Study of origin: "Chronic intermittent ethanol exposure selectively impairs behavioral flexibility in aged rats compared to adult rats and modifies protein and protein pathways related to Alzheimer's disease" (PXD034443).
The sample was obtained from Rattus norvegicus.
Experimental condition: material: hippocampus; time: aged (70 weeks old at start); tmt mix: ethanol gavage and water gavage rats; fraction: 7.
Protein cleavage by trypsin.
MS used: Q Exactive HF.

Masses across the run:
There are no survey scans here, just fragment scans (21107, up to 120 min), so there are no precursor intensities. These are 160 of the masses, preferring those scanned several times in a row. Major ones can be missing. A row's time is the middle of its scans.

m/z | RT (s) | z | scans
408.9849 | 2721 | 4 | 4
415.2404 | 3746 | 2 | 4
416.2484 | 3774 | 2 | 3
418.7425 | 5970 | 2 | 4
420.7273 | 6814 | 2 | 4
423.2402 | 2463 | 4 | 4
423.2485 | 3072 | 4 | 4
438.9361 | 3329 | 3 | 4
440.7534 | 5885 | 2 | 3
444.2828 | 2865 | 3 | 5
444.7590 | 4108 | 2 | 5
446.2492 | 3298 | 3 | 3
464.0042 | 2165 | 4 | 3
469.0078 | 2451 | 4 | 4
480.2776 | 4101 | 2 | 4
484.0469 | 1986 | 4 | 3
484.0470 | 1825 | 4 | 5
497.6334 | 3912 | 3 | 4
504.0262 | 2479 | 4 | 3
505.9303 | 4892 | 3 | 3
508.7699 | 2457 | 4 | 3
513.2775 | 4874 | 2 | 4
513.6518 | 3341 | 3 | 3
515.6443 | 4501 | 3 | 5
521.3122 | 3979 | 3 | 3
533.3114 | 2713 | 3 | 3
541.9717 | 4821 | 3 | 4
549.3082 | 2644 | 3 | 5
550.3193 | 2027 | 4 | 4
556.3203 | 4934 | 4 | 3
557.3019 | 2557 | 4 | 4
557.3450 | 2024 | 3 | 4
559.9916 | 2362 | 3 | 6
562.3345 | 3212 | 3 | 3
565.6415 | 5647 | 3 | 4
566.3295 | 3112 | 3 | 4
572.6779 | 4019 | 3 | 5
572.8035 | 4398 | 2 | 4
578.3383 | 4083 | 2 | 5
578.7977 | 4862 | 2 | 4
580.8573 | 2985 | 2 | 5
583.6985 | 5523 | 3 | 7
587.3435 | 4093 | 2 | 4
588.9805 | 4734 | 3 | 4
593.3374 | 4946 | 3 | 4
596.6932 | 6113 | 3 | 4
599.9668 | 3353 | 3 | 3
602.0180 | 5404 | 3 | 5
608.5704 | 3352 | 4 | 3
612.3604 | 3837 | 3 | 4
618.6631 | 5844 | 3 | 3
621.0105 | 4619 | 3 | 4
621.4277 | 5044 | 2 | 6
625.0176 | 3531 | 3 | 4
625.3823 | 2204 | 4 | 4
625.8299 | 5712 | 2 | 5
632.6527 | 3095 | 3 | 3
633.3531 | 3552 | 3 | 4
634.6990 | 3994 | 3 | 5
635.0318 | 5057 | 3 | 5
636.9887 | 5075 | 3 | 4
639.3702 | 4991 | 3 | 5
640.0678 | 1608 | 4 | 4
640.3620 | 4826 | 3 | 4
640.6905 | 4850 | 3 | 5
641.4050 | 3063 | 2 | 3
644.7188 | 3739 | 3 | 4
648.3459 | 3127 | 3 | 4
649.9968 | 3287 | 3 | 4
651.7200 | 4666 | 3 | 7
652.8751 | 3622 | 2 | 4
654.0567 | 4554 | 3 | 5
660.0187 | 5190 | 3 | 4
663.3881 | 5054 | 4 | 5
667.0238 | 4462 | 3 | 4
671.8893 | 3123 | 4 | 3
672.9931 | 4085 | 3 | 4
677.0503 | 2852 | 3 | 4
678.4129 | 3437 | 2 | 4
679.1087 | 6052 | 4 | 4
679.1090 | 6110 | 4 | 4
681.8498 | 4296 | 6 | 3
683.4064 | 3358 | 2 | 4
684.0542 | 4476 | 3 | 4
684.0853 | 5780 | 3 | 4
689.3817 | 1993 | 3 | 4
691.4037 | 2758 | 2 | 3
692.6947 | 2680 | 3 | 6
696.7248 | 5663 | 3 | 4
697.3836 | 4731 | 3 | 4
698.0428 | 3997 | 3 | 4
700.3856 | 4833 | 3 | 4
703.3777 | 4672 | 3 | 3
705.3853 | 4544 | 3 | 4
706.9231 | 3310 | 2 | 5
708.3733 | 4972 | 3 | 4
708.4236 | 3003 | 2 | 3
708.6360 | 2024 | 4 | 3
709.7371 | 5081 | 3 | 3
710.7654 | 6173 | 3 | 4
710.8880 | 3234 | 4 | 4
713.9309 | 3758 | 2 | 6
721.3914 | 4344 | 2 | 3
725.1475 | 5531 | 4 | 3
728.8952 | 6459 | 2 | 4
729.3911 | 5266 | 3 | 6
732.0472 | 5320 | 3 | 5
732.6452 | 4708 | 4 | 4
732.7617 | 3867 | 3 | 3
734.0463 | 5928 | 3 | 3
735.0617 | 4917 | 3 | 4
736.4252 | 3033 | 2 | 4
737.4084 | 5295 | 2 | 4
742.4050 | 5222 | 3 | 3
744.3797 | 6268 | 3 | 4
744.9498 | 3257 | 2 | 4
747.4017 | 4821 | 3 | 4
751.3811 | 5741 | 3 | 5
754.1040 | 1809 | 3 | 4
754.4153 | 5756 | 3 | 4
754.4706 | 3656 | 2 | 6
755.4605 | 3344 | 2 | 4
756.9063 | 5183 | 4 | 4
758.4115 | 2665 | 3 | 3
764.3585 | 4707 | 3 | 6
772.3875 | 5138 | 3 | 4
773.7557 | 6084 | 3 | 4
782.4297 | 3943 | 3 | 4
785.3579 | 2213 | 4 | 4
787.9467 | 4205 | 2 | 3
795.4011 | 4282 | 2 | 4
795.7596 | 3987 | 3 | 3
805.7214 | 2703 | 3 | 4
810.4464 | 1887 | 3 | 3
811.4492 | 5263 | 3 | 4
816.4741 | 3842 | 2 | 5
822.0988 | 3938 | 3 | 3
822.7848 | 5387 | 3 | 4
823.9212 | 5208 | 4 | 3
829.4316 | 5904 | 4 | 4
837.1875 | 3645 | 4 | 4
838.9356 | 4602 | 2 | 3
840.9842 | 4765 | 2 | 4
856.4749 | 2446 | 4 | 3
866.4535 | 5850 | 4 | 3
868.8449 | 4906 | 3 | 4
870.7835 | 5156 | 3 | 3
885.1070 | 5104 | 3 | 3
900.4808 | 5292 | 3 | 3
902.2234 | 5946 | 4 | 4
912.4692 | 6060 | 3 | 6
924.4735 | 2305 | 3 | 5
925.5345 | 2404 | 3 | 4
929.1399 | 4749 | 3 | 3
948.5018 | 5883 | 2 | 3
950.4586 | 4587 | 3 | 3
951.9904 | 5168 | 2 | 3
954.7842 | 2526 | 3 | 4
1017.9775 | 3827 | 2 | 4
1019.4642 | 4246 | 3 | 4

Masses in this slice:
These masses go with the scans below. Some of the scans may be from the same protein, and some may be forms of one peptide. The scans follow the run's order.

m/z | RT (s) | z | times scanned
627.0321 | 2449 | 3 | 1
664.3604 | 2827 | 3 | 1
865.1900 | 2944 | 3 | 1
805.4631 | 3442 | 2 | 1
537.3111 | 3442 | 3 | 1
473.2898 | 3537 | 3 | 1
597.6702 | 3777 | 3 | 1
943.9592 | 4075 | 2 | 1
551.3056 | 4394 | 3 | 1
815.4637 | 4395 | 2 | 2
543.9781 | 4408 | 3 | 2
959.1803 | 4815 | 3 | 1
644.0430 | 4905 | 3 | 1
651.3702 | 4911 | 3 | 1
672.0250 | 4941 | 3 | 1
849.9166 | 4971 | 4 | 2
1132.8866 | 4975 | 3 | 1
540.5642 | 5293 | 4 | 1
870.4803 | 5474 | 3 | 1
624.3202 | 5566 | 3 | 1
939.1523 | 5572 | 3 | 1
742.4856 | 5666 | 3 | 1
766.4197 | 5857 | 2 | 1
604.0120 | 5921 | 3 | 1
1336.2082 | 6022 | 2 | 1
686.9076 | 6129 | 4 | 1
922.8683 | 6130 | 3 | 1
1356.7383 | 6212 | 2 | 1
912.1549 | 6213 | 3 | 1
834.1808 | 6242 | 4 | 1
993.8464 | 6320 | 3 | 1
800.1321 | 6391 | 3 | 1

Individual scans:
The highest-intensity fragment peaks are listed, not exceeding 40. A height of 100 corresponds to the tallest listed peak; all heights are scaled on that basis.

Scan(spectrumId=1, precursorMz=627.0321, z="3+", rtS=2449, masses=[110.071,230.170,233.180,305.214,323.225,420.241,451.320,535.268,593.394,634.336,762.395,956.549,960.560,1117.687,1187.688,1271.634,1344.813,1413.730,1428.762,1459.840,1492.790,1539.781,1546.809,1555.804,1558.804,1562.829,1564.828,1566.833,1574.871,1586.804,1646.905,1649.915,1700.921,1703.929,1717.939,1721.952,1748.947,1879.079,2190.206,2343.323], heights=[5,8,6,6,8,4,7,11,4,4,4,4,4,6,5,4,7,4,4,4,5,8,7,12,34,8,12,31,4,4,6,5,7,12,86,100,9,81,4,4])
Match: [TMTpro]-LK[TMTpro]EIEQNGPSR
Match confidence: tentative
Other contenders: none close
From: Transmembrane and coiled-coil domain family 2 (Tmcc2, D3ZE26), if the peptide is right
What each peak is:
precursor 1879.079
intact tag 305.214

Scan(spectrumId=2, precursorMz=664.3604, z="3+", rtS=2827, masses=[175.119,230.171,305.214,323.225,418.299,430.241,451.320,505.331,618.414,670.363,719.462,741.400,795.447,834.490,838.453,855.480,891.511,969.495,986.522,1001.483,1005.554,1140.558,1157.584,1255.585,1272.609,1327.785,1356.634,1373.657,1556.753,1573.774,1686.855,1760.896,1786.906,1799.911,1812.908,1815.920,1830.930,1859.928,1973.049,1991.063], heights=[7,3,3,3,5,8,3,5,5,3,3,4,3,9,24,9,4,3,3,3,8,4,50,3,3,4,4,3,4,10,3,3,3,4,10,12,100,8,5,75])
Match: [TMTpro]-LSITDGNMPATRPASR
Match confidence: confident
Other contenders: none close
From: Myeloid leukemia factor 2 (Mlf2, A0ABK0LWT5)
What each peak is:
precursor 1991.063
y11 1157.584
y8-NH3 838.453
y15 1573.774
y8 855.480
b5 834.490
b7 1005.554
y4 430.241
y1 175.119
b3 618.414
b2 505.331
b1 418.299
b6 891.511
y13-NH3 1356.634
y15-NH3 1556.753
y11-NH3 1140.558
y7-NH3 741.400
b4 719.462
y13 1373.657
intact tag 305.214
y9 986.522
y9-NH3 969.495
y12-NH3 1255.585
y6-NH3 670.363
y12 1272.609

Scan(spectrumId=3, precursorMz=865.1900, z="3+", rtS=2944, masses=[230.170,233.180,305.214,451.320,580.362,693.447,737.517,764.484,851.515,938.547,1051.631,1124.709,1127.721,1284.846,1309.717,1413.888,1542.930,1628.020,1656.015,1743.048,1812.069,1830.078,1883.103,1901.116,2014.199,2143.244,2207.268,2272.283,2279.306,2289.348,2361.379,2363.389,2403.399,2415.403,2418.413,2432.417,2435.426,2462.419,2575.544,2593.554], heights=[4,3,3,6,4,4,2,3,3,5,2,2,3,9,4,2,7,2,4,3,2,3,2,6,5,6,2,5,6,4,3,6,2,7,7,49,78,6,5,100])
Match: [TMTpro]-K[TMTpro]K[TMTpro]DEELSSALEK[TMTpro]
Match confidence: confident
Other contenders: none close
From: Tumor susceptibility gene 101 protein (Tsg101, Q6IRE4)
What each peak is:
precursor 2593.554
b3 1284.846
b5 1542.930
b9 1901.116
y1 451.320
b11 2143.244
b10 2014.199
y6 938.547
b6 1656.015
y3 693.447
y2 580.362
y9 1309.717
b8 1830.078
y5 851.515
b7 1743.048
intact tag 305.214
y4 764.484
y7 1051.631
b4 1413.888
b9-H2O 1883.103
b1 737.517
b8-H2O 1812.069
a6 1628.020

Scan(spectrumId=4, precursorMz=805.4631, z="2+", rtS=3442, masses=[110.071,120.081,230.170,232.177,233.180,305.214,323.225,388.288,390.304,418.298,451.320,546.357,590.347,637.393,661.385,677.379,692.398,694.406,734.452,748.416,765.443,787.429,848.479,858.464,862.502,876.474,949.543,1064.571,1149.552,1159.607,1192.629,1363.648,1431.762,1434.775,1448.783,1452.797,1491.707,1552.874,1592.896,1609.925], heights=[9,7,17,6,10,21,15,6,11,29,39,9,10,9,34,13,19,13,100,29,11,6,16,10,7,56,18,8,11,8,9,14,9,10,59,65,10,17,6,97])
Match: [TMTpro]-LQDSQPWK[TMTpro]
Match confidence: confident
Other contenders: none close
From: Nucleoporin 205 (Nup205, A0A8I5ZJ67)
What each peak is:
y3 734.452
precursor 1609.925
b5 876.474
y1 451.320
b3 661.385
b4 748.416
b1 418.298
intact tag 305.214
y5 949.543
a5 848.479
a1 390.304
b5-H2O 858.464
y7 1192.629
b2 546.357
y6 1064.571
b7 1159.607

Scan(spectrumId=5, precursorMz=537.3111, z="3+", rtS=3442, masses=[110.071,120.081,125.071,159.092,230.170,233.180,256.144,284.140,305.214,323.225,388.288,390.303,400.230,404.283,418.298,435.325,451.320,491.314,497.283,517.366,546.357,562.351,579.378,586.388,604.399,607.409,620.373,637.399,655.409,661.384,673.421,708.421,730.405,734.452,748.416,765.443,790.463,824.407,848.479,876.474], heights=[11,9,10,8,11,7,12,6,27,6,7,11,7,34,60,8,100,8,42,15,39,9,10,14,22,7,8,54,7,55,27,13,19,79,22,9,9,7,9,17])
The same neutral mass as scan 4, at another charge and at about the same time. Recurring here: that scan's b1, b2, b3, b4, b5, y1 and y3.
Match: [TMTpro]-LQDSQPWK[TMTpro]
Match confidence: confident
Other contenders: none close
From: Nucleoporin 205 (Nup205, A0A8I5ZJ67)
What each peak is:
y1 451.320
y3 734.452
b1 418.298
b3 661.384
y2 637.399
b2 546.357
intact tag 305.214
b4 748.416
b4-H2O 730.405
b5 876.474
internal PW-CO 256.144
a1 390.303
a5 848.479
imm W 159.092
y2-NH3 620.373
internal PW 284.140

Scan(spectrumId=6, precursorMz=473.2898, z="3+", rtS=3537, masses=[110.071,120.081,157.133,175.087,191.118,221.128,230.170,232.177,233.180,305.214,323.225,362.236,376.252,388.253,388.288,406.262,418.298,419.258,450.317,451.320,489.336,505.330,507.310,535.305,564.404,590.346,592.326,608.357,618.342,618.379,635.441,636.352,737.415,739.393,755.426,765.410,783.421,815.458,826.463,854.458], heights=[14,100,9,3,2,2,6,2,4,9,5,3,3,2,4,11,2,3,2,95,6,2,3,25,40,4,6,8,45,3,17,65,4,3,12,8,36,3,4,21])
Match: [TMTpro]-TETFAIK[TMTpro]
Match confidence: confident
Other contenders: none close
From: Roundabout homolog 1 (Robo1, O55005)
What each peak is:
imm F 120.081
y1 451.320
b3 636.352
b3-H2O 618.342
y2 564.404
b4 783.421
b2 535.305
b5 854.458
y3 635.441
a4 755.426
b1 406.262
intact tag 305.214
b4-H2O 765.410
a3 608.357
a5 826.463
a2 507.310

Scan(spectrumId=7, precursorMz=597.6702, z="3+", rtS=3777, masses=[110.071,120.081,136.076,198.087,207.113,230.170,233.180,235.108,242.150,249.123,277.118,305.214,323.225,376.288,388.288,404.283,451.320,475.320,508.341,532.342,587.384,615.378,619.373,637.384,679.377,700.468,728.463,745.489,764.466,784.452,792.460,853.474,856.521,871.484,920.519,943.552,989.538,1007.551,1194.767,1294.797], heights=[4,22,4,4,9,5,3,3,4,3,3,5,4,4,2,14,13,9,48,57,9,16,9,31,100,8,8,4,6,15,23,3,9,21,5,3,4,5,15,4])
Match: [TMTpro]-VAGM[Oxidation]LQSFEGK[TMTpro]
Match confidence: confident
Other contenders: none close
From: NADH-ubiquinone oxidoreductase 75 kDa subunit, mitochondrial (Ndufs1, Q66HF1)
What each peak is:
b4 679.377
b3 532.342
y2 508.341
y3 637.384
b5 792.460
imm F 120.081
y5 871.484
b4-CH4SO 615.378
y4 784.452
b1 404.283
y1 451.320
b2 475.320
y3-H2O 619.373
b6-CH4SO 856.521
internal SF-CO 207.113
b5-CH4SO 728.463
a5 764.466
intact tag 305.214
b7 1007.551
b6 920.519
b7-H2O 989.538
internal LQ 242.150
a1 376.288
y5-H2O 853.474
internal SF 235.108
b7-CH4SO 943.552
internal FE-CO 249.123
internal FE 277.118

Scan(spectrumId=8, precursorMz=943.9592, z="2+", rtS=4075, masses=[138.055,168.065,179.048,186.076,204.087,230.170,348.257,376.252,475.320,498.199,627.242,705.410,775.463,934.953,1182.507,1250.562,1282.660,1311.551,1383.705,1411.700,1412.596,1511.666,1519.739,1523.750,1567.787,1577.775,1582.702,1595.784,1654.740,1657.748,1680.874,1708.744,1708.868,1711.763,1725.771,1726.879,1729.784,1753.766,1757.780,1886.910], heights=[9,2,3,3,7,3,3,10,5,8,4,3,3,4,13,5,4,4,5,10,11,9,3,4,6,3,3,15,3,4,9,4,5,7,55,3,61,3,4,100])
Match: [TMTpro]-AVTEGAQAVEEPSIC[Carbamidomethyl] plus a sodium ion in place of a proton (+21.982 Da), site not determined
Match confidence: fairly confident
Other contenders: none close
From: NADH-ubiquinone oxidoreductase 75 kDa subunit, mitochondrial (Ndufs1, Q66HF1)
What each peak is:
precursor 1886.910
b13 1595.784
y11 1182.507
y13 1412.596
b11 1411.700
b1 376.252
y14 1511.666
a14 1680.874
a13 1567.787
a11 1383.705
b14 1708.868
b2 475.320
y5 627.242
precursor-H2O 2+ 934.953
y12 1311.551
b4 705.410
b13-H2O 1577.775
a1 348.257
y1 179.048

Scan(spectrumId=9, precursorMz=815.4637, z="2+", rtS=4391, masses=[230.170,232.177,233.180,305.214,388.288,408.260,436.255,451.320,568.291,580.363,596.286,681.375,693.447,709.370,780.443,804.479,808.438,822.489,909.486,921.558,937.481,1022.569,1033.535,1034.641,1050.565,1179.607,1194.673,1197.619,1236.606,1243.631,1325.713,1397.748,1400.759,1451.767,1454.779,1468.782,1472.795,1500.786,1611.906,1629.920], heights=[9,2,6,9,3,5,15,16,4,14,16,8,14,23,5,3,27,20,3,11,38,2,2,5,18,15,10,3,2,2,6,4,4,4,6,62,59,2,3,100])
Match: [TMTpro]-MC[Carbamidomethyl]LVEIEK[TMTpro]
Match confidence: confident
Other contenders: none close
From: NADH-ubiquinone oxidoreductase 75 kDa subunit, mitochondrial (Ndufs1, Q66HF1)
What each peak is:
precursor 1629.920
b5 937.481
b4 808.438
b3 709.370
y4 822.489
b6 1050.565
y1 451.320
b2 596.286
b1 436.255
b7 1179.607
y2 580.363
y3 693.447
y5 921.558
y7 1194.673
intact tag 305.214
a3 681.375
a1 408.260
y6 1034.641
a4 780.443
a2 568.291
y4-H2O 804.479
a5 909.486
a6 1022.569

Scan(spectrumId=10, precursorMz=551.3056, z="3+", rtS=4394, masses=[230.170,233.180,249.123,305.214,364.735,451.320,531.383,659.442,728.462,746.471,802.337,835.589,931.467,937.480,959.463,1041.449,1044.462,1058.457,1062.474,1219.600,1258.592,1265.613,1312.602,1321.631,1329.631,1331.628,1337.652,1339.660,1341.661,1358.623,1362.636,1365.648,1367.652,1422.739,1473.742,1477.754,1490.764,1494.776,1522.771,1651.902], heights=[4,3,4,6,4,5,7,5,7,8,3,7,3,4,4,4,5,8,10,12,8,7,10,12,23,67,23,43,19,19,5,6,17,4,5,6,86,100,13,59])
Match: none found

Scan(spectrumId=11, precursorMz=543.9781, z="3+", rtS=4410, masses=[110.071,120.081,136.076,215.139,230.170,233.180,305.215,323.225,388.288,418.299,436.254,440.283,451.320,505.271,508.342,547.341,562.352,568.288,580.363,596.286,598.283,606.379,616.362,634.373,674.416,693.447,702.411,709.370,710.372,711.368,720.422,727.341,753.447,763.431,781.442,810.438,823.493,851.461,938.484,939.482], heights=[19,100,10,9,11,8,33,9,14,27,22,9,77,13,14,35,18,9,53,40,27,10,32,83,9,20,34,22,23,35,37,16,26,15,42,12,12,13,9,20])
Same neutral mass as scan 9, at another charge and at about the same time. Recurring here: scan 9's b1, b2, b3, y1, y2 and y3.
Match: [TMTpro]-MC[Carbamidomethyl]LVEIEK[TMTpro]
Match confidence: confident
Other contenders: none close
From: NADH-ubiquinone oxidoreductase 75 kDa subunit, mitochondrial (Ndufs1, Q66HF1)
What each peak is:
y1 451.320
y2 580.363
b2 596.286
intact tag 305.215
b1 436.254
b3 709.370
y3 693.447
y2-H2O 562.352
a2 568.288

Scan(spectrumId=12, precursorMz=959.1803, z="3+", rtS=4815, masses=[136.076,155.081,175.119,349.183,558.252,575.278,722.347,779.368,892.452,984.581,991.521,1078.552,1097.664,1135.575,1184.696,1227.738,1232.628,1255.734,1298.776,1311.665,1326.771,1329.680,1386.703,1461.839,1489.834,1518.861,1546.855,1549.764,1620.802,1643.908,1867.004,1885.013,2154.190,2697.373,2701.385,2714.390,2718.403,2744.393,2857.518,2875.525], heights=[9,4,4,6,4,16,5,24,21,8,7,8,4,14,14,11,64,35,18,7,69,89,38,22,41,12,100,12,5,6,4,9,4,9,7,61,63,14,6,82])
Match: [TMTpro]-SRPPLELSAAYGPPGSVLGFPESSR
Match confidence: confident
Other contenders: none close
From: Protein transport protein sec16 (Sec16a, A0A8I5ZTA3)
What each peak is:
b12 1546.855
y13 1329.680
precursor 2875.525
b10 1326.771
y12 1232.628
b11 1489.834
y14 1386.703
b9 1255.734
y7 779.368
a11 1461.839
y8 892.452
a10 1298.776
y5 575.278
y11 1135.575
b8 1184.696
y15 1549.764
a12 1518.861
a9 1227.738
imm Y 136.076
b16 1885.013
b6 984.581
y10 1078.552
y9 991.521
y13-H2O 1311.665
y3 349.183
b13 1643.908
y6 722.347
y16 1620.802
y5-NH3 558.252
b7 1097.664
b19 2154.190
internal GP 155.081
b16-H2O 1867.004
y1 175.119

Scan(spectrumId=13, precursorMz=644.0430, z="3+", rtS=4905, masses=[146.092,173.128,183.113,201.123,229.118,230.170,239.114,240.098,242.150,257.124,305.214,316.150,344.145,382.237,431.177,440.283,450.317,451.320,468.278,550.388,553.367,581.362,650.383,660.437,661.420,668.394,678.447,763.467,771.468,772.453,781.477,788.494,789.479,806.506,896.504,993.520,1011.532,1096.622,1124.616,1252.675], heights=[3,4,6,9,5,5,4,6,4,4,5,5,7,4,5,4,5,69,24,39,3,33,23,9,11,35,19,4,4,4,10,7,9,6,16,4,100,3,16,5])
Match: [TMTpro]-YISLDDLQQVK[TMTpro]
Match confidence: confident
Other contenders: none close
From: Glycerophosphocholine cholinephosphodiesterase ENPP6 (Enpp6, B0BND0)
What each peak is:
b6 1011.532
y1 451.320
y2 550.388
b3 668.394
b2 581.362
b1 468.278
b3-H2O 650.383
y3 678.447
b5 896.504
b7 1124.616
y3-NH3 661.420
b4 781.477
y4-NH3 789.479
y3-H2O 660.437
internal IS 201.123
y4-H2O 788.494
internal LDD 344.145
internal IS-H2O 183.113
y4 806.506
b8 1252.675
intact tag 305.214
internal LD 229.118
internal SLDD 431.177
internal SLD 316.150
b4-H2O 763.467
b6-H2O 993.520
internal IS-CO 173.128
internal LQ 242.150
a1 440.283
internal QQ 257.124
a7 1096.622
a2 553.367

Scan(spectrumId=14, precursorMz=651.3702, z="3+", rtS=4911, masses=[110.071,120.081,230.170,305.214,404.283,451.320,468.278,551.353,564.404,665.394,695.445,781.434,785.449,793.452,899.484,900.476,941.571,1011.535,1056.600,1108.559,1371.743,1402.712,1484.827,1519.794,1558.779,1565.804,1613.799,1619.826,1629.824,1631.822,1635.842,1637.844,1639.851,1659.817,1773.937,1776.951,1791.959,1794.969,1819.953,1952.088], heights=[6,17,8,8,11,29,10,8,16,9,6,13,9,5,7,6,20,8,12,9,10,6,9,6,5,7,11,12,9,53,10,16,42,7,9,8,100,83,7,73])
Match: not identified

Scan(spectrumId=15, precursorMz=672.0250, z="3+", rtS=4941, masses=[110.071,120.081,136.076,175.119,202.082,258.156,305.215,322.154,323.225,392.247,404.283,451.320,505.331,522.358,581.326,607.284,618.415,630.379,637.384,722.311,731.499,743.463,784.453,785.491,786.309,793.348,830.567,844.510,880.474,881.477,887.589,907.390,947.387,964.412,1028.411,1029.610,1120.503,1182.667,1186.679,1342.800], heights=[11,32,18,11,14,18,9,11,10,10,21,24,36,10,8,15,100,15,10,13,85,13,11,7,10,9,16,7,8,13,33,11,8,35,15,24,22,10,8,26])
Match: [TMTpro]-SIIIVGVGNADFSDM[Oxidation]R
Match confidence: confident
Other contenders: none close
From: Copine-6 (Cpne6, A6KH05)
What each peak is:
b3 618.415
b4 731.499
b2 505.331
y9-CH4SO 964.412
b6 887.589
imm F 120.081
y11-CH4SO 1120.503
y2-CH4SO 258.156
b5 830.567
y9 1028.411
y5-CH4SO 607.284
y6-CH4SO 722.311
y2 322.154
y1 175.119
y8-CH4SO 907.390
y6 786.309
b1 392.247
intact tag 305.215
y7-CH4SO 793.348

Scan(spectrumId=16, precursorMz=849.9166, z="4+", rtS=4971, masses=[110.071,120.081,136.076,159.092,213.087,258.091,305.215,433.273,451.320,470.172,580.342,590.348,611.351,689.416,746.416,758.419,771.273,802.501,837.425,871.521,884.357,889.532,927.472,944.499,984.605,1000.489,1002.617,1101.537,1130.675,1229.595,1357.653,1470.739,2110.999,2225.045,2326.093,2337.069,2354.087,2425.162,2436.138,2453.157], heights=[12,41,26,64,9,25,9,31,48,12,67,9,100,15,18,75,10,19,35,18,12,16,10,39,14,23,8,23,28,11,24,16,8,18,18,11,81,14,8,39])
Match: [TMTpro]-QFPC[Carbamidomethyl]YTQQILTEHC[Carbamidomethyl]NEVWFC[Carbamidomethyl]K[TMTpro]
Match confidence: confident
Other contenders: none close
From: WD repeat-containing protein 26 (Wdr26, F1LTR1)
What each peak is:
y2 611.351
b16 2354.087
y3 758.419
b2 580.342
imm W 159.092
y1 451.320
imm F 120.081
y4 944.499
b17 2453.157
b4 837.425
b1 433.273
imm Y 136.076
internal PC[Carbamidomethyl] 258.091
b8 1357.653
b6 1101.537
b5 1000.489
a16 2326.093
b15 2225.045
b9 1470.739
a17 2425.162
imm H 110.071
b7 1229.595
b16-NH3 2337.069
y4-NH3 927.472
intact tag 305.215
b14 2110.999
b17-NH3 2436.138

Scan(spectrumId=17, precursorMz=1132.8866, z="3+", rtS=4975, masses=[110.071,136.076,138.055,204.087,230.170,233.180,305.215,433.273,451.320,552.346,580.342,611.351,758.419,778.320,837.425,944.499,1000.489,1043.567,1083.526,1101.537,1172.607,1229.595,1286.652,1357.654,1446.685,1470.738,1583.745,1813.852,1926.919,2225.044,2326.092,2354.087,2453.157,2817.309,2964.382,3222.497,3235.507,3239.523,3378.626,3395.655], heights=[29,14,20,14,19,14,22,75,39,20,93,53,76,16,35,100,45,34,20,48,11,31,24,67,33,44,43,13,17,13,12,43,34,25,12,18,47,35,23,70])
The same neutral mass as scan 16, in a different charge state and at about the same time. The peaks in common include that scan's b9, b15, b16, b17, y1, y2, y3 and y4.
Match: [TMTpro]-QFPC[Carbamidomethyl]YTQQILTEHC[Carbamidomethyl]NEVWFC[Carbamidomethyl]K[TMTpro]
Match confidence: confident
Other contenders: none close
From: WD repeat-containing protein 26 (Wdr26, F1LTR1)
What each peak is:
y4 944.499
b2 580.342
y3 758.419
b1 433.273
b8 1357.654
y2 611.351
b6 1101.537
b5 1000.489
b9 1470.738
b16 2354.087
y9 1583.745
y1 451.320
b4 837.425
y5 1043.567
b17 2453.157
y8 1446.685
b7 1229.595
imm H 110.071
y19 2817.309
y7 1286.652
intact tag 305.215
a2 552.346
b6-H2O 1083.526
y12 1926.919
internal PC[Carbamidomethyl]YTQQ 778.320
imm Y 136.076
b15 2225.044
a16 2326.092
y20 2964.382
y6 1172.607

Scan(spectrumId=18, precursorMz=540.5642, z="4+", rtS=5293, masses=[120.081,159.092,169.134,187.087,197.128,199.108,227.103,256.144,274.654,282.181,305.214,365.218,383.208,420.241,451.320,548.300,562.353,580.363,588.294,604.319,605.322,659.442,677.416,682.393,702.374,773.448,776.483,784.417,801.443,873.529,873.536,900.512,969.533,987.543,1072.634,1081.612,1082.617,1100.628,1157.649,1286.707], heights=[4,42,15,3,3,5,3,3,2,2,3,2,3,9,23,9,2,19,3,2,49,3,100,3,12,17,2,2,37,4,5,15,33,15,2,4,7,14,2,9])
Match: [TMTpro]-DQGPVVSLWPVPEK[TMTpro]
Match confidence: confident
Other contenders: none close
From: Glycerophosphocholine cholinephosphodiesterase ENPP6 (Enpp6, B0BND0)
What each peak is:
y3 677.416
b3 605.322
imm W 159.092
b5 801.443
b7-H2O 969.533
y1 451.320
y2 580.363
a5 773.448
b6 900.512
b7 987.543
internal PV-CO 169.134
b8 1100.628
b4 702.374
b2 548.300
b1 420.241
b9 1286.707
b8-H2O 1082.617
internal PE-CO 199.108
y5 873.536
internal PV 197.128
internal WPV 383.208
b3-NH3 588.294
internal PVVSLW 682.393
intact tag 305.214
internal PE 227.103
y2-H2O 562.353
a8 1072.634
y4 776.483
b5-NH3 784.417

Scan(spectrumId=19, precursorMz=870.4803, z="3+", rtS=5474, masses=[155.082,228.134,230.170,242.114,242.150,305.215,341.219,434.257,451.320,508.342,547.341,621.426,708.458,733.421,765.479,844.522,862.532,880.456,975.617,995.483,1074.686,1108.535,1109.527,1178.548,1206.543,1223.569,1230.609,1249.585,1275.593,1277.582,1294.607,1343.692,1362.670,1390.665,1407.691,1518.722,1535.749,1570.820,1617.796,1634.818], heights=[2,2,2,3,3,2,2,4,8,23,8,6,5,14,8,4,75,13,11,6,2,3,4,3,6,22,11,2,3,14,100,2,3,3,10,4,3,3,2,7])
Match: [TMTpro]-ELWM[Oxidation]DNNALQVLPGSIGK[TMTpro]
Match confidence: confident
Other contenders: none close
From: Leucine-rich repeat-containing protein 7 (Lrrc7, P70587)
What each peak is:
b8 1294.607
y6 862.532
y2 508.342
b7 1223.569
b3 733.421
b8-NH3 1277.582
b4 880.456
b8-CH4SO 1230.609
y7 975.617
b9 1407.691
y5 765.479
b2 547.341
y1 451.320
b11 1634.818
b7-NH3 1206.543
y3 621.426
b5 995.483
y4 708.458
b1 434.257
b6 1109.527
b10-NH3 1518.722
y6-H2O 844.522
internal PGS 242.114
b10 1535.749
b9-NH3 1390.665
internal LQ 242.150
b11-CH4SO 1570.820
internal PG 155.082
intact tag 305.215
internal QV 228.134
y8 1074.686
internal LQV 341.219
b9-CH4SO 1343.692
b11-NH3 1617.796

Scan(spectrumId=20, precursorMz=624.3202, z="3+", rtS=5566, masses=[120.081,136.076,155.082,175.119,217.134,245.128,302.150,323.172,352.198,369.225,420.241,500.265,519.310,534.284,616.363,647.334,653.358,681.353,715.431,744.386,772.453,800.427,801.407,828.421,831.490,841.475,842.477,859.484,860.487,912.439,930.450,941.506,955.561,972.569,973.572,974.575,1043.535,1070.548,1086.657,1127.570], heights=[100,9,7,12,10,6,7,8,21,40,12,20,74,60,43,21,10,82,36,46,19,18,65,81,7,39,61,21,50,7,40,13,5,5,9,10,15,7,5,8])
Match: [TMTpro]-NDFFLEGPFMPPR
Match confidence: confident
Other contenders: none close
From: Eukaryotic translation initiation factor 4 gamma 2 (Eif4g2, A0ABZ3NNC4)
What each peak is:
imm F 120.081
b3 681.353
b4 828.421
y7 801.407
b2 534.284
y6 744.386
y8 930.450
y3 369.225
y5 647.334
y3-NH3 352.198
y4 500.265
a4 800.427
y9 1043.535
b5 941.506
y1 175.119
internal PF-CO 217.134
a3 653.358
b7 1127.570
y8-H2O 912.439
b6 1070.548
internal GP 155.082
internal GPF 302.150
internal PF 245.128

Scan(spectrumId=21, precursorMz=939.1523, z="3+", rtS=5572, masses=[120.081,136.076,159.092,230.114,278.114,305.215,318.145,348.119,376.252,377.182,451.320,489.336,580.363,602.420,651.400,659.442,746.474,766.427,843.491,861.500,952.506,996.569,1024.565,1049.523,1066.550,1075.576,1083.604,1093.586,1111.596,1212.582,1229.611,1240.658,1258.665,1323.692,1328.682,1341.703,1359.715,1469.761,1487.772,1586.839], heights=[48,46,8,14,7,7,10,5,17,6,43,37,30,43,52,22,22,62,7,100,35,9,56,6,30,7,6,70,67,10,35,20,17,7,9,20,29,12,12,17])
Match: [TMTpro]-AILGSDYSFTQVYNWDAEK[TMTpro]
Match confidence: confident
Other contenders: none close
From: Leucine-rich glioma-inactivated protein 1 (Lgi1, Q8K4Y5)
What each peak is:
b6 861.500
b8-H2O 1093.586
b8 1111.596
y4 766.427
b7 1024.565
y3 651.400
imm F 120.081
imm Y 136.076
y1 451.320
b3 602.420
b2 489.336
y5 952.506
y7 1229.611
y2 580.363
y6 1066.550
b10 1359.715
b4 659.442
b5 746.474
b10-H2O 1341.703
b9-H2O 1240.658
b12 1586.839
b1 376.252
b9 1258.665
internal TQ 230.114
b11 1487.772
b11-H2O 1469.761
y7-NH3 1212.582
y8 1328.682
a7 996.569
imm W 159.092
b6-H2O 843.491
internal YN 278.114
intact tag 305.215
y6-NH3 1049.523
a8 1083.604
internal FTQ 377.182

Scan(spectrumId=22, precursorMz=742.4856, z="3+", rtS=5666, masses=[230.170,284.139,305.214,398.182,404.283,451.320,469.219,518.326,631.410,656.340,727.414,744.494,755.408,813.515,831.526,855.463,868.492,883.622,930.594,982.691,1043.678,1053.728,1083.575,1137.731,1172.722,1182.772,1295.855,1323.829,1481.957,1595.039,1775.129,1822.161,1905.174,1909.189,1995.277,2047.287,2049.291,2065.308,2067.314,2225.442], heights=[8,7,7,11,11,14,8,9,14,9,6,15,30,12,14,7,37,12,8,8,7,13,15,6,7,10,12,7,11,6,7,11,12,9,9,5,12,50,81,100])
Match: [TMTpro]-VNLLSVLEAVK[TMTpro]K[TMTpro]
Match confidence: confident
Other contenders: none close
From: Peroxiredoxin-like 2A (Prxl2a, Q6AXX6)
What each peak is:
precursor 2225.442
b4 744.494
b3 631.410
y1 451.320
b5 831.526
y4 1053.728
y6 1295.855
y2 883.622
b5-H2O 813.515
b1 404.283
y8 1481.957
y11 1822.161
y5 1182.772
b2 518.326
b6 930.594
y3 982.691
intact tag 305.214
b7 1043.678
b11 1775.129
b8 1172.722
y9 1595.039

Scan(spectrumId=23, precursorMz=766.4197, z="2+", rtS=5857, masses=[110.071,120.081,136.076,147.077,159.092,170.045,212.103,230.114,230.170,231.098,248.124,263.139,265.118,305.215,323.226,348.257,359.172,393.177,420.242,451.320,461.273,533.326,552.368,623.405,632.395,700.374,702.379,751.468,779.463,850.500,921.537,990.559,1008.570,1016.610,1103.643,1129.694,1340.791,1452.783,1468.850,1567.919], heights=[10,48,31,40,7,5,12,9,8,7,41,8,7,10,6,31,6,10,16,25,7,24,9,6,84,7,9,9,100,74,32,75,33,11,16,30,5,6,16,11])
Match: [TMTpro]-DIVFAASLYTQ
Match confidence: confident
Other contenders: none close
From: SKI2 subunit of superkiller complex (Skic2, A0ABK0KVJ4)
What each peak is:
b4 779.463
b3 632.395
b7-H2O 990.559
b5 850.500
imm F 120.081
y2 248.124
y1 147.077
b7 1008.570
b6 921.537
imm Y 136.076
b2 533.326
b1 420.242
b8-H2O 1103.643
intact tag 305.215
y3-H2O 393.177
y2-H2O 230.114
a4 751.468
internal YT 265.118
y2-NH3 231.098

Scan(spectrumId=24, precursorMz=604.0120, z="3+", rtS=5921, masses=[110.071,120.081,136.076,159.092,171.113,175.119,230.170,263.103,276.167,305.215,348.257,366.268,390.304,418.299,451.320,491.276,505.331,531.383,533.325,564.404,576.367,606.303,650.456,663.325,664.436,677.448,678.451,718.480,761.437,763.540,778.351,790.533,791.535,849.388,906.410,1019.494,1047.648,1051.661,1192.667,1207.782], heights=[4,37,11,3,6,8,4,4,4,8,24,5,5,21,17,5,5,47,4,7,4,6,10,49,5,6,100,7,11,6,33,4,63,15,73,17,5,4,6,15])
Match: [TMTpro]-LLFLLGADGGC[Carbamidomethyl]ITR
Match confidence: confident
Other contenders: none close
From: NADH-ubiquinone oxidoreductase 75 kDa subunit, mitochondrial (Ndufs1, Q66HF1)
What each peak is:
b3 678.451
y9 906.410
b4 791.535
y6 663.325
b2 531.383
imm F 120.081
y7 778.351
b1 418.299
y10 1019.494
y8 849.388
a3 650.456
y1 175.119
intact tag 305.215
y5 606.303
a4 763.540
internal LG 171.113
a1 390.304
y2 276.167

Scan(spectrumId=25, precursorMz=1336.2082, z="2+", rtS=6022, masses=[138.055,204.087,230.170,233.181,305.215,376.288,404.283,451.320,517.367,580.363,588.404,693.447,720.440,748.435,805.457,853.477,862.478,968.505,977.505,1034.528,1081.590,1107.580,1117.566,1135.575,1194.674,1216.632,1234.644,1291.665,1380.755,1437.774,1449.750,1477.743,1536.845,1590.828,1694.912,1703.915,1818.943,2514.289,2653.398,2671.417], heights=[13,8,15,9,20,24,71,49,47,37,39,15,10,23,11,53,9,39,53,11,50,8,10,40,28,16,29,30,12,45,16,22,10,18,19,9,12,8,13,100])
Match: [TMTpro]-VLAC[Carbamidomethyl]GGDGTVGWILDC[Carbamidomethyl]IEK[TMTpro]
Match confidence: confident
Other contenders: none close
From: Diacylglycerol kinase beta (Dgkb, P49621)
What each peak is:
precursor 2671.417
b1 404.283
y4 853.477
b7 977.505
y6 1081.590
y1 451.320
b2 517.367
y9 1437.774
b9 1135.575
y5 968.505
b3 588.404
y2 580.363
b11 1291.665
b10 1234.644
y7 1194.674
a1 376.288
b4 748.435
b12 1477.743
intact tag 305.215
y12 1694.912
b13 1590.828
a12 1449.750
b10-H2O 1216.632
y3 693.447
b15 1818.943
y8 1380.755
b8 1034.528
b5 805.457
y10 1536.845
b9-H2O 1117.566
a4 720.440
b6 862.478
b14 1703.915
a9 1107.580

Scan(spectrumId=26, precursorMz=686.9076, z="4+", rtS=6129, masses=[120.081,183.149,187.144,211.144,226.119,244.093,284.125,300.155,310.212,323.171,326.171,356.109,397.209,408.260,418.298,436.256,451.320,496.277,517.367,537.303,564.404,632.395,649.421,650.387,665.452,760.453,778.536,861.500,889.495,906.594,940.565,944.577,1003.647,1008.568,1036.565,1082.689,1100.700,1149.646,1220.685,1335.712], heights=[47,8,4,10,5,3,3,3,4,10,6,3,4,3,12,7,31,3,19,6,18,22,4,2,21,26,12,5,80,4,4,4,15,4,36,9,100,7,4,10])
Match: [TMTpro]-LVDQEFLADPLVPPQLTIK[TMTpro]
Match confidence: confident
Other contenders: none close
From: NADH-ubiquinone oxidoreductase 75 kDa subunit, mitochondrial (Ndufs1, Q66HF1)
What each peak is:
y7 1100.700
b5 889.495
imm F 120.081
b6 1036.565
y1 451.320
b4 760.453
b3 632.395
y3 665.452
b2 517.367
y2 564.404
y6 1003.647
y4 778.536
b1 418.298
internal PPQ 323.171
internal PL 211.144
b9 1335.712
y7-H2O 1082.689
internal PL-CO 183.149
internal PPQL 436.256
b7 1149.646
internal DPL 326.171
internal PPQLT 537.303
internal PQ 226.119
a5 861.500
b8 1220.685
internal PLV 310.212
y5 906.594
a6 1008.568
internal LADP 397.209
internal DQ 244.093
internal ADP 284.125
internal LAD 300.155
internal PPQLTI 650.387

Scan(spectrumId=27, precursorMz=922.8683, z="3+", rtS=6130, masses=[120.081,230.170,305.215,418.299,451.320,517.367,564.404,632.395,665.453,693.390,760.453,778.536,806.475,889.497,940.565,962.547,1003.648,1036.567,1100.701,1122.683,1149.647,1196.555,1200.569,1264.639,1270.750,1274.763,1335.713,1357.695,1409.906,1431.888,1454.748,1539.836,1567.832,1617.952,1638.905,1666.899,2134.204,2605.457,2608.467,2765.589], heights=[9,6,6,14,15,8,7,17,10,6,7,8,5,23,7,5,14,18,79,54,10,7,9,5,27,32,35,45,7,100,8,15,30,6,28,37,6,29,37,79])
Relative to scan 26, this peptide measures about 21.98 Da heavier. Shared peaks include scan 26's b6, b7, y1, y2, y3, y4, y6 and y7. Shifted by that mass: that scan's b9 to 1357.695.
Match: [TMTpro]-LVDQEFLADPLVPPQLTIK[TMTpro] + a sodium ion in place of a proton (+21.982 Da) (site open)
Match confidence: fairly confident
Other contenders: none close
From: NADH-ubiquinone oxidoreductase 75 kDa subunit, mitochondrial (Ndufs1, Q66HF1)
What each peak is:
y7 1100.701
b9 1357.695
b12 1666.899
b11 1567.832
a12 1638.905
b5 889.497
b6 1036.567
b3 632.395
a11 1539.836
y1 451.320
b1 418.299
y6 1003.648
b7 1149.647
y3 665.453
imm F 120.081
b2 517.367
b10 1454.748
y4 778.536
b4 760.453
y10 1409.906
y2 564.404
intact tag 305.215
y12 1617.952

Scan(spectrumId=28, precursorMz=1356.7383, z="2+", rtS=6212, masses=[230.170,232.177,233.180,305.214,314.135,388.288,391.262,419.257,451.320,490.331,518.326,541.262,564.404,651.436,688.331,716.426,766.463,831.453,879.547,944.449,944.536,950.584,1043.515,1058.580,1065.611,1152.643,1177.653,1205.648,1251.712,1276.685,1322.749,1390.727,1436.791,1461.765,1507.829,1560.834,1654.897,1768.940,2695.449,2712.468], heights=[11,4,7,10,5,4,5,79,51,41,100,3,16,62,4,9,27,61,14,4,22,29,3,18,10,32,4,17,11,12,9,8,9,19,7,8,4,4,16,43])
Match: [TMTpro]-NVPTDINFANAVSDALDSLK[TMTpro]
Match confidence: confident
Other contenders: none close
From: Glycerophosphocholine cholinephosphodiesterase ENPP6 (Enpp6, B0BND0)
What each peak is:
b2 518.326
b1 419.257
y3 651.436
b5 831.453
y1 451.320
precursor 2712.468
a2 490.331
y8 1152.643
y6 950.584
y4 766.463
b6 944.536
b11 1461.765
b7 1058.580
b8 1205.648
y2 564.404
y5 879.547
b9 1276.685
y9 1251.712
intact tag 305.214
y7 1065.611
y11 1436.791
y10 1322.749
b4 716.426
b10 1390.727
b12 1560.834
y12 1507.829
a1 391.262
internal PTD 314.135
a8 1177.653
internal PTDINF 688.331
y14 1768.940
y13 1654.897
internal PTDIN 541.262

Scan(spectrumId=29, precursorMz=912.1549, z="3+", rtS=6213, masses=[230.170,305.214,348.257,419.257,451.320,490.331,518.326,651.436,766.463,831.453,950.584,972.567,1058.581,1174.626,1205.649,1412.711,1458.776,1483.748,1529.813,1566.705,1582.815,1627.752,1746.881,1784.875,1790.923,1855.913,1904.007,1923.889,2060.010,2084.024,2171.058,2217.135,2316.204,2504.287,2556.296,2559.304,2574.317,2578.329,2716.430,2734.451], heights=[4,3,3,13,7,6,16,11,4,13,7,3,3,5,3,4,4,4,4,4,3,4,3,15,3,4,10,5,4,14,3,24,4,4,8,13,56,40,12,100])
Match: unknown

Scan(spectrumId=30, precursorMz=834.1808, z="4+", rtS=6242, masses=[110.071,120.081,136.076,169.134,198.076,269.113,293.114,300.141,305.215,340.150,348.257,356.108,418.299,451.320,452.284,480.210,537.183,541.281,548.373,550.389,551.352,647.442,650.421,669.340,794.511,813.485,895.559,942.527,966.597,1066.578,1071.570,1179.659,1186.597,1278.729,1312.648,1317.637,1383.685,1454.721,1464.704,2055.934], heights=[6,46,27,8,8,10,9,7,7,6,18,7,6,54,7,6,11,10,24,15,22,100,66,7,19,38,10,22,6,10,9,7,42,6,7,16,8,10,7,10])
Match: [TMTpro]-FVVYEEDMFSDQNFLAQATFPVK[TMTpro]
Match confidence: confident
Other contenders: none close
From: 1-phosphatidylinositol 4,5-bisphosphate phosphodiesterase gamma-1 (Plcg1, P10686)
What each peak is:
y3 647.442
b3 650.421
y1 451.320
imm F 120.081
b7 1186.597
b4 813.485
imm Y 136.076
b2 551.352
b5 942.527
y4 794.511
b8 1317.637
y2 550.389
internal YEED 537.183
b14 2055.934
y5 895.559
b6 1071.570
internal YE 293.114
b1 452.284
b9 1464.704
intact tag 305.215
y6 966.597

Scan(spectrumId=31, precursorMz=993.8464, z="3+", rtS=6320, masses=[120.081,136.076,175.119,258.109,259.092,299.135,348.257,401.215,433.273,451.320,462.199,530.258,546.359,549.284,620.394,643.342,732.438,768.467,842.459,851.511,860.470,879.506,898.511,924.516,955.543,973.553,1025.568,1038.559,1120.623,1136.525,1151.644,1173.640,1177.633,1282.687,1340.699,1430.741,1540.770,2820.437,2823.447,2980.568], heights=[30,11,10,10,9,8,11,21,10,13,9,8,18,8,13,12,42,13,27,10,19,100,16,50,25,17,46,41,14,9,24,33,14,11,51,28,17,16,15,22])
Match: [TMTpro]-QLWFPSNYVEEMINPAILEPER
Match confidence: confident
Other contenders: none close
From: 1-phosphatidylinositol 4,5-bisphosphate phosphodiesterase gamma-1 (Plcg1, P10686)
What each peak is:
b4 879.506
b8 1340.699
y8 924.516
b3 732.438
y9 1038.559
imm F 120.081
y10 1151.644
y3 401.215
b2 546.359
y13 1540.770
b7 1177.633
y5 643.342
imm Y 136.076
y11 1282.687
b1 433.273
a4 851.511
y1 175.119
internal PSNY 462.199
internal EE 259.092
y4 530.258
internal PSN 299.135

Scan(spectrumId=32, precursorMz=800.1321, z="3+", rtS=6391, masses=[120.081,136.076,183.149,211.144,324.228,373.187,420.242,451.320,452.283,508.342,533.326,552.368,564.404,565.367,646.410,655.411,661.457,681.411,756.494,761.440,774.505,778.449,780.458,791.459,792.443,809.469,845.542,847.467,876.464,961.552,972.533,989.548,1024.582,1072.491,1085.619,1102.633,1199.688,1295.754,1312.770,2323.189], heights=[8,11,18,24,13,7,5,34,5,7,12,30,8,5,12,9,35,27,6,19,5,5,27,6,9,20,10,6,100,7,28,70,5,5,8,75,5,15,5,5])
Match: [TMTpro]-DLLDDILPLLYQETK[TMTpro] selected as M+1
Match confidence: confident
Other contenders: none close
From: Cullin-associated NEDD8-dissociated protein 2 (Cand2, Q9R0L4)
What each peak is:
b5 876.464
b7 1102.633
b6 989.548
y1 451.320
y2 552.368
y5 972.533
y3 681.411
internal LP 211.144
y4 809.469
b4 761.440
internal LP-CO 183.149
y8 1295.754
internal ILP 324.228
b3 646.410
b2 533.326
imm Y 136.076
y4-NH3 792.443
y6 1085.619
a6 961.552
y4-H2O 791.459
b9 1312.770
b1 420.242
b8 1199.688

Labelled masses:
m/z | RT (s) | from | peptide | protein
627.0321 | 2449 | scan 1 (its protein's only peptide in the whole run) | [TMTpro]-LK[TMTpro]EIEQNGPSR (uncertain) | Tmcc2, if the peptide is right (rests on one peptide)
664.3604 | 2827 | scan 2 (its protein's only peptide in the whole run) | [TMTpro]-LSITDGNMPATRPASR | Mlf2 (rests on one peptide)
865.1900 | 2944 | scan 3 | [TMTpro]-K[TMTpro]K[TMTpro]DEELSSALEK[TMTpro] | Tsg101
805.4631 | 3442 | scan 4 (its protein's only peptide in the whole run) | [TMTpro]-LQDSQPWK[TMTpro] | Nup205 (rests on one peptide)
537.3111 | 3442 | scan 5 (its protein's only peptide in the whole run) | [TMTpro]-LQDSQPWK[TMTpro] | Nup205 (rests on one peptide)
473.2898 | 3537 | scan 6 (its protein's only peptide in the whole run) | [TMTpro]-TETFAIK[TMTpro] | Robo1 (rests on one peptide)
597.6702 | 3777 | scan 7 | [TMTpro]-VAGM[Oxidation]LQSFEGK[TMTpro] | Ndufs1
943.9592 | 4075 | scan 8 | [TMTpro]-AVTEGAQAVEEPSIC[Carbamidomethyl] plus a sodium ion in place of a proton (+21.982 Da), site not determined | Ndufs1
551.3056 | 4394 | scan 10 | unlabelled | -
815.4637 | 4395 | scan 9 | [TMTpro]-MC[Carbamidomethyl]LVEIEK[TMTpro] | Ndufs1
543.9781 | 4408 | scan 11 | [TMTpro]-MC[Carbamidomethyl]LVEIEK[TMTpro] | Ndufs1
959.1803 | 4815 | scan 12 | [TMTpro]-SRPPLELSAAYGPPGSVLGFPESSR | Sec16a
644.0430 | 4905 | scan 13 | [TMTpro]-YISLDDLQQVK[TMTpro] | Enpp6
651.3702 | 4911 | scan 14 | unlabelled | -
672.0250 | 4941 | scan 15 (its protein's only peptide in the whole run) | [TMTpro]-SIIIVGVGNADFSDM[Oxidation]R | Cpne6 (rests on one peptide)
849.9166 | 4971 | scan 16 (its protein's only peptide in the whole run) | [TMTpro]-QFPC[Carbamidomethyl]YTQQILTEHC[Carbamidomethyl]NEVWFC[Carbamidomethyl]K[TMTpro] | Wdr26 (rests on one peptide)
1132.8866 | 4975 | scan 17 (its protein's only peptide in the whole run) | [TMTpro]-QFPC[Carbamidomethyl]YTQQILTEHC[Carbamidomethyl]NEVWFC[Carbamidomethyl]K[TMTpro] | Wdr26 (rests on one peptide)
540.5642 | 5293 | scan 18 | [TMTpro]-DQGPVVSLWPVPEK[TMTpro] | Enpp6
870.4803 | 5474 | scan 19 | [TMTpro]-ELWM[Oxidation]DNNALQVLPGSIGK[TMTpro] | Lrrc7
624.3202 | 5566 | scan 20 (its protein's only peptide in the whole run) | [TMTpro]-NDFFLEGPFMPPR | Eif4g2 (rests on one peptide)
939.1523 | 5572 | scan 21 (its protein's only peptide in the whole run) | [TMTpro]-AILGSDYSFTQVYNWDAEK[TMTpro] | Lgi1 (rests on one peptide)
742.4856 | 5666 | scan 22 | [TMTpro]-VNLLSVLEAVK[TMTpro]K[TMTpro] | Prxl2a
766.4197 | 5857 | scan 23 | [TMTpro]-DIVFAASLYTQ | Skic2
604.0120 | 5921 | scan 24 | [TMTpro]-LLFLLGADGGC[Carbamidomethyl]ITR | Ndufs1
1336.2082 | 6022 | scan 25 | [TMTpro]-VLAC[Carbamidomethyl]GGDGTVGWILDC[Carbamidomethyl]IEK[TMTpro] | Dgkb
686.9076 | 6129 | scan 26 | [TMTpro]-LVDQEFLADPLVPPQLTIK[TMTpro] | Ndufs1
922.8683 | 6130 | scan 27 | [TMTpro]-LVDQEFLADPLVPPQLTIK[TMTpro] and a sodium ion in place of a proton (+21.982 Da), position not fixed by the fragments | Ndufs1
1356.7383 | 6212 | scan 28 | [TMTpro]-NVPTDINFANAVSDALDSLK[TMTpro] | Enpp6
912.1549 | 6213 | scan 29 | unlabelled | -
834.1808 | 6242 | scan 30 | [TMTpro]-FVVYEEDMFSDQNFLAQATFPVK[TMTpro] | Plcg1
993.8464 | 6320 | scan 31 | [TMTpro]-QLWFPSNYVEEMINPAILEPER | Plcg1
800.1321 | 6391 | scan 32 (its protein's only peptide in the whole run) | [TMTpro]-DLLDDILPLLYQETK[TMTpro] selected as M+1 | Cand2 (rests on one peptide)

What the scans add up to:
- Scans 7, 8, 9, 11, 24, 26 and 27: 5 peptides of NADH-ubiquinone oxidoreductase 75 kDa subunit, mitochondrial (Ndufs1, Q66HF1). These scans cover residues 77-84, 326-336, 544-557, 674-692 and 713-727 of its 727 residues.
- Scans 13, 18 and 28: 3 peptides of Glycerophosphocholine cholinephosphodiesterase ENPP6 (Enpp6, B0BND0). These scans cover residues 159-178 and 258-282 of its 440 residues.
- Scans 30 and 31: 2 peptides of 1-phosphatidylinositol 4,5-bisphosphate phosphodiesterase gamma-1 (Plcg1, P10686). These scans cover residues 838-859 and 1159-1181 of its 1290 residues.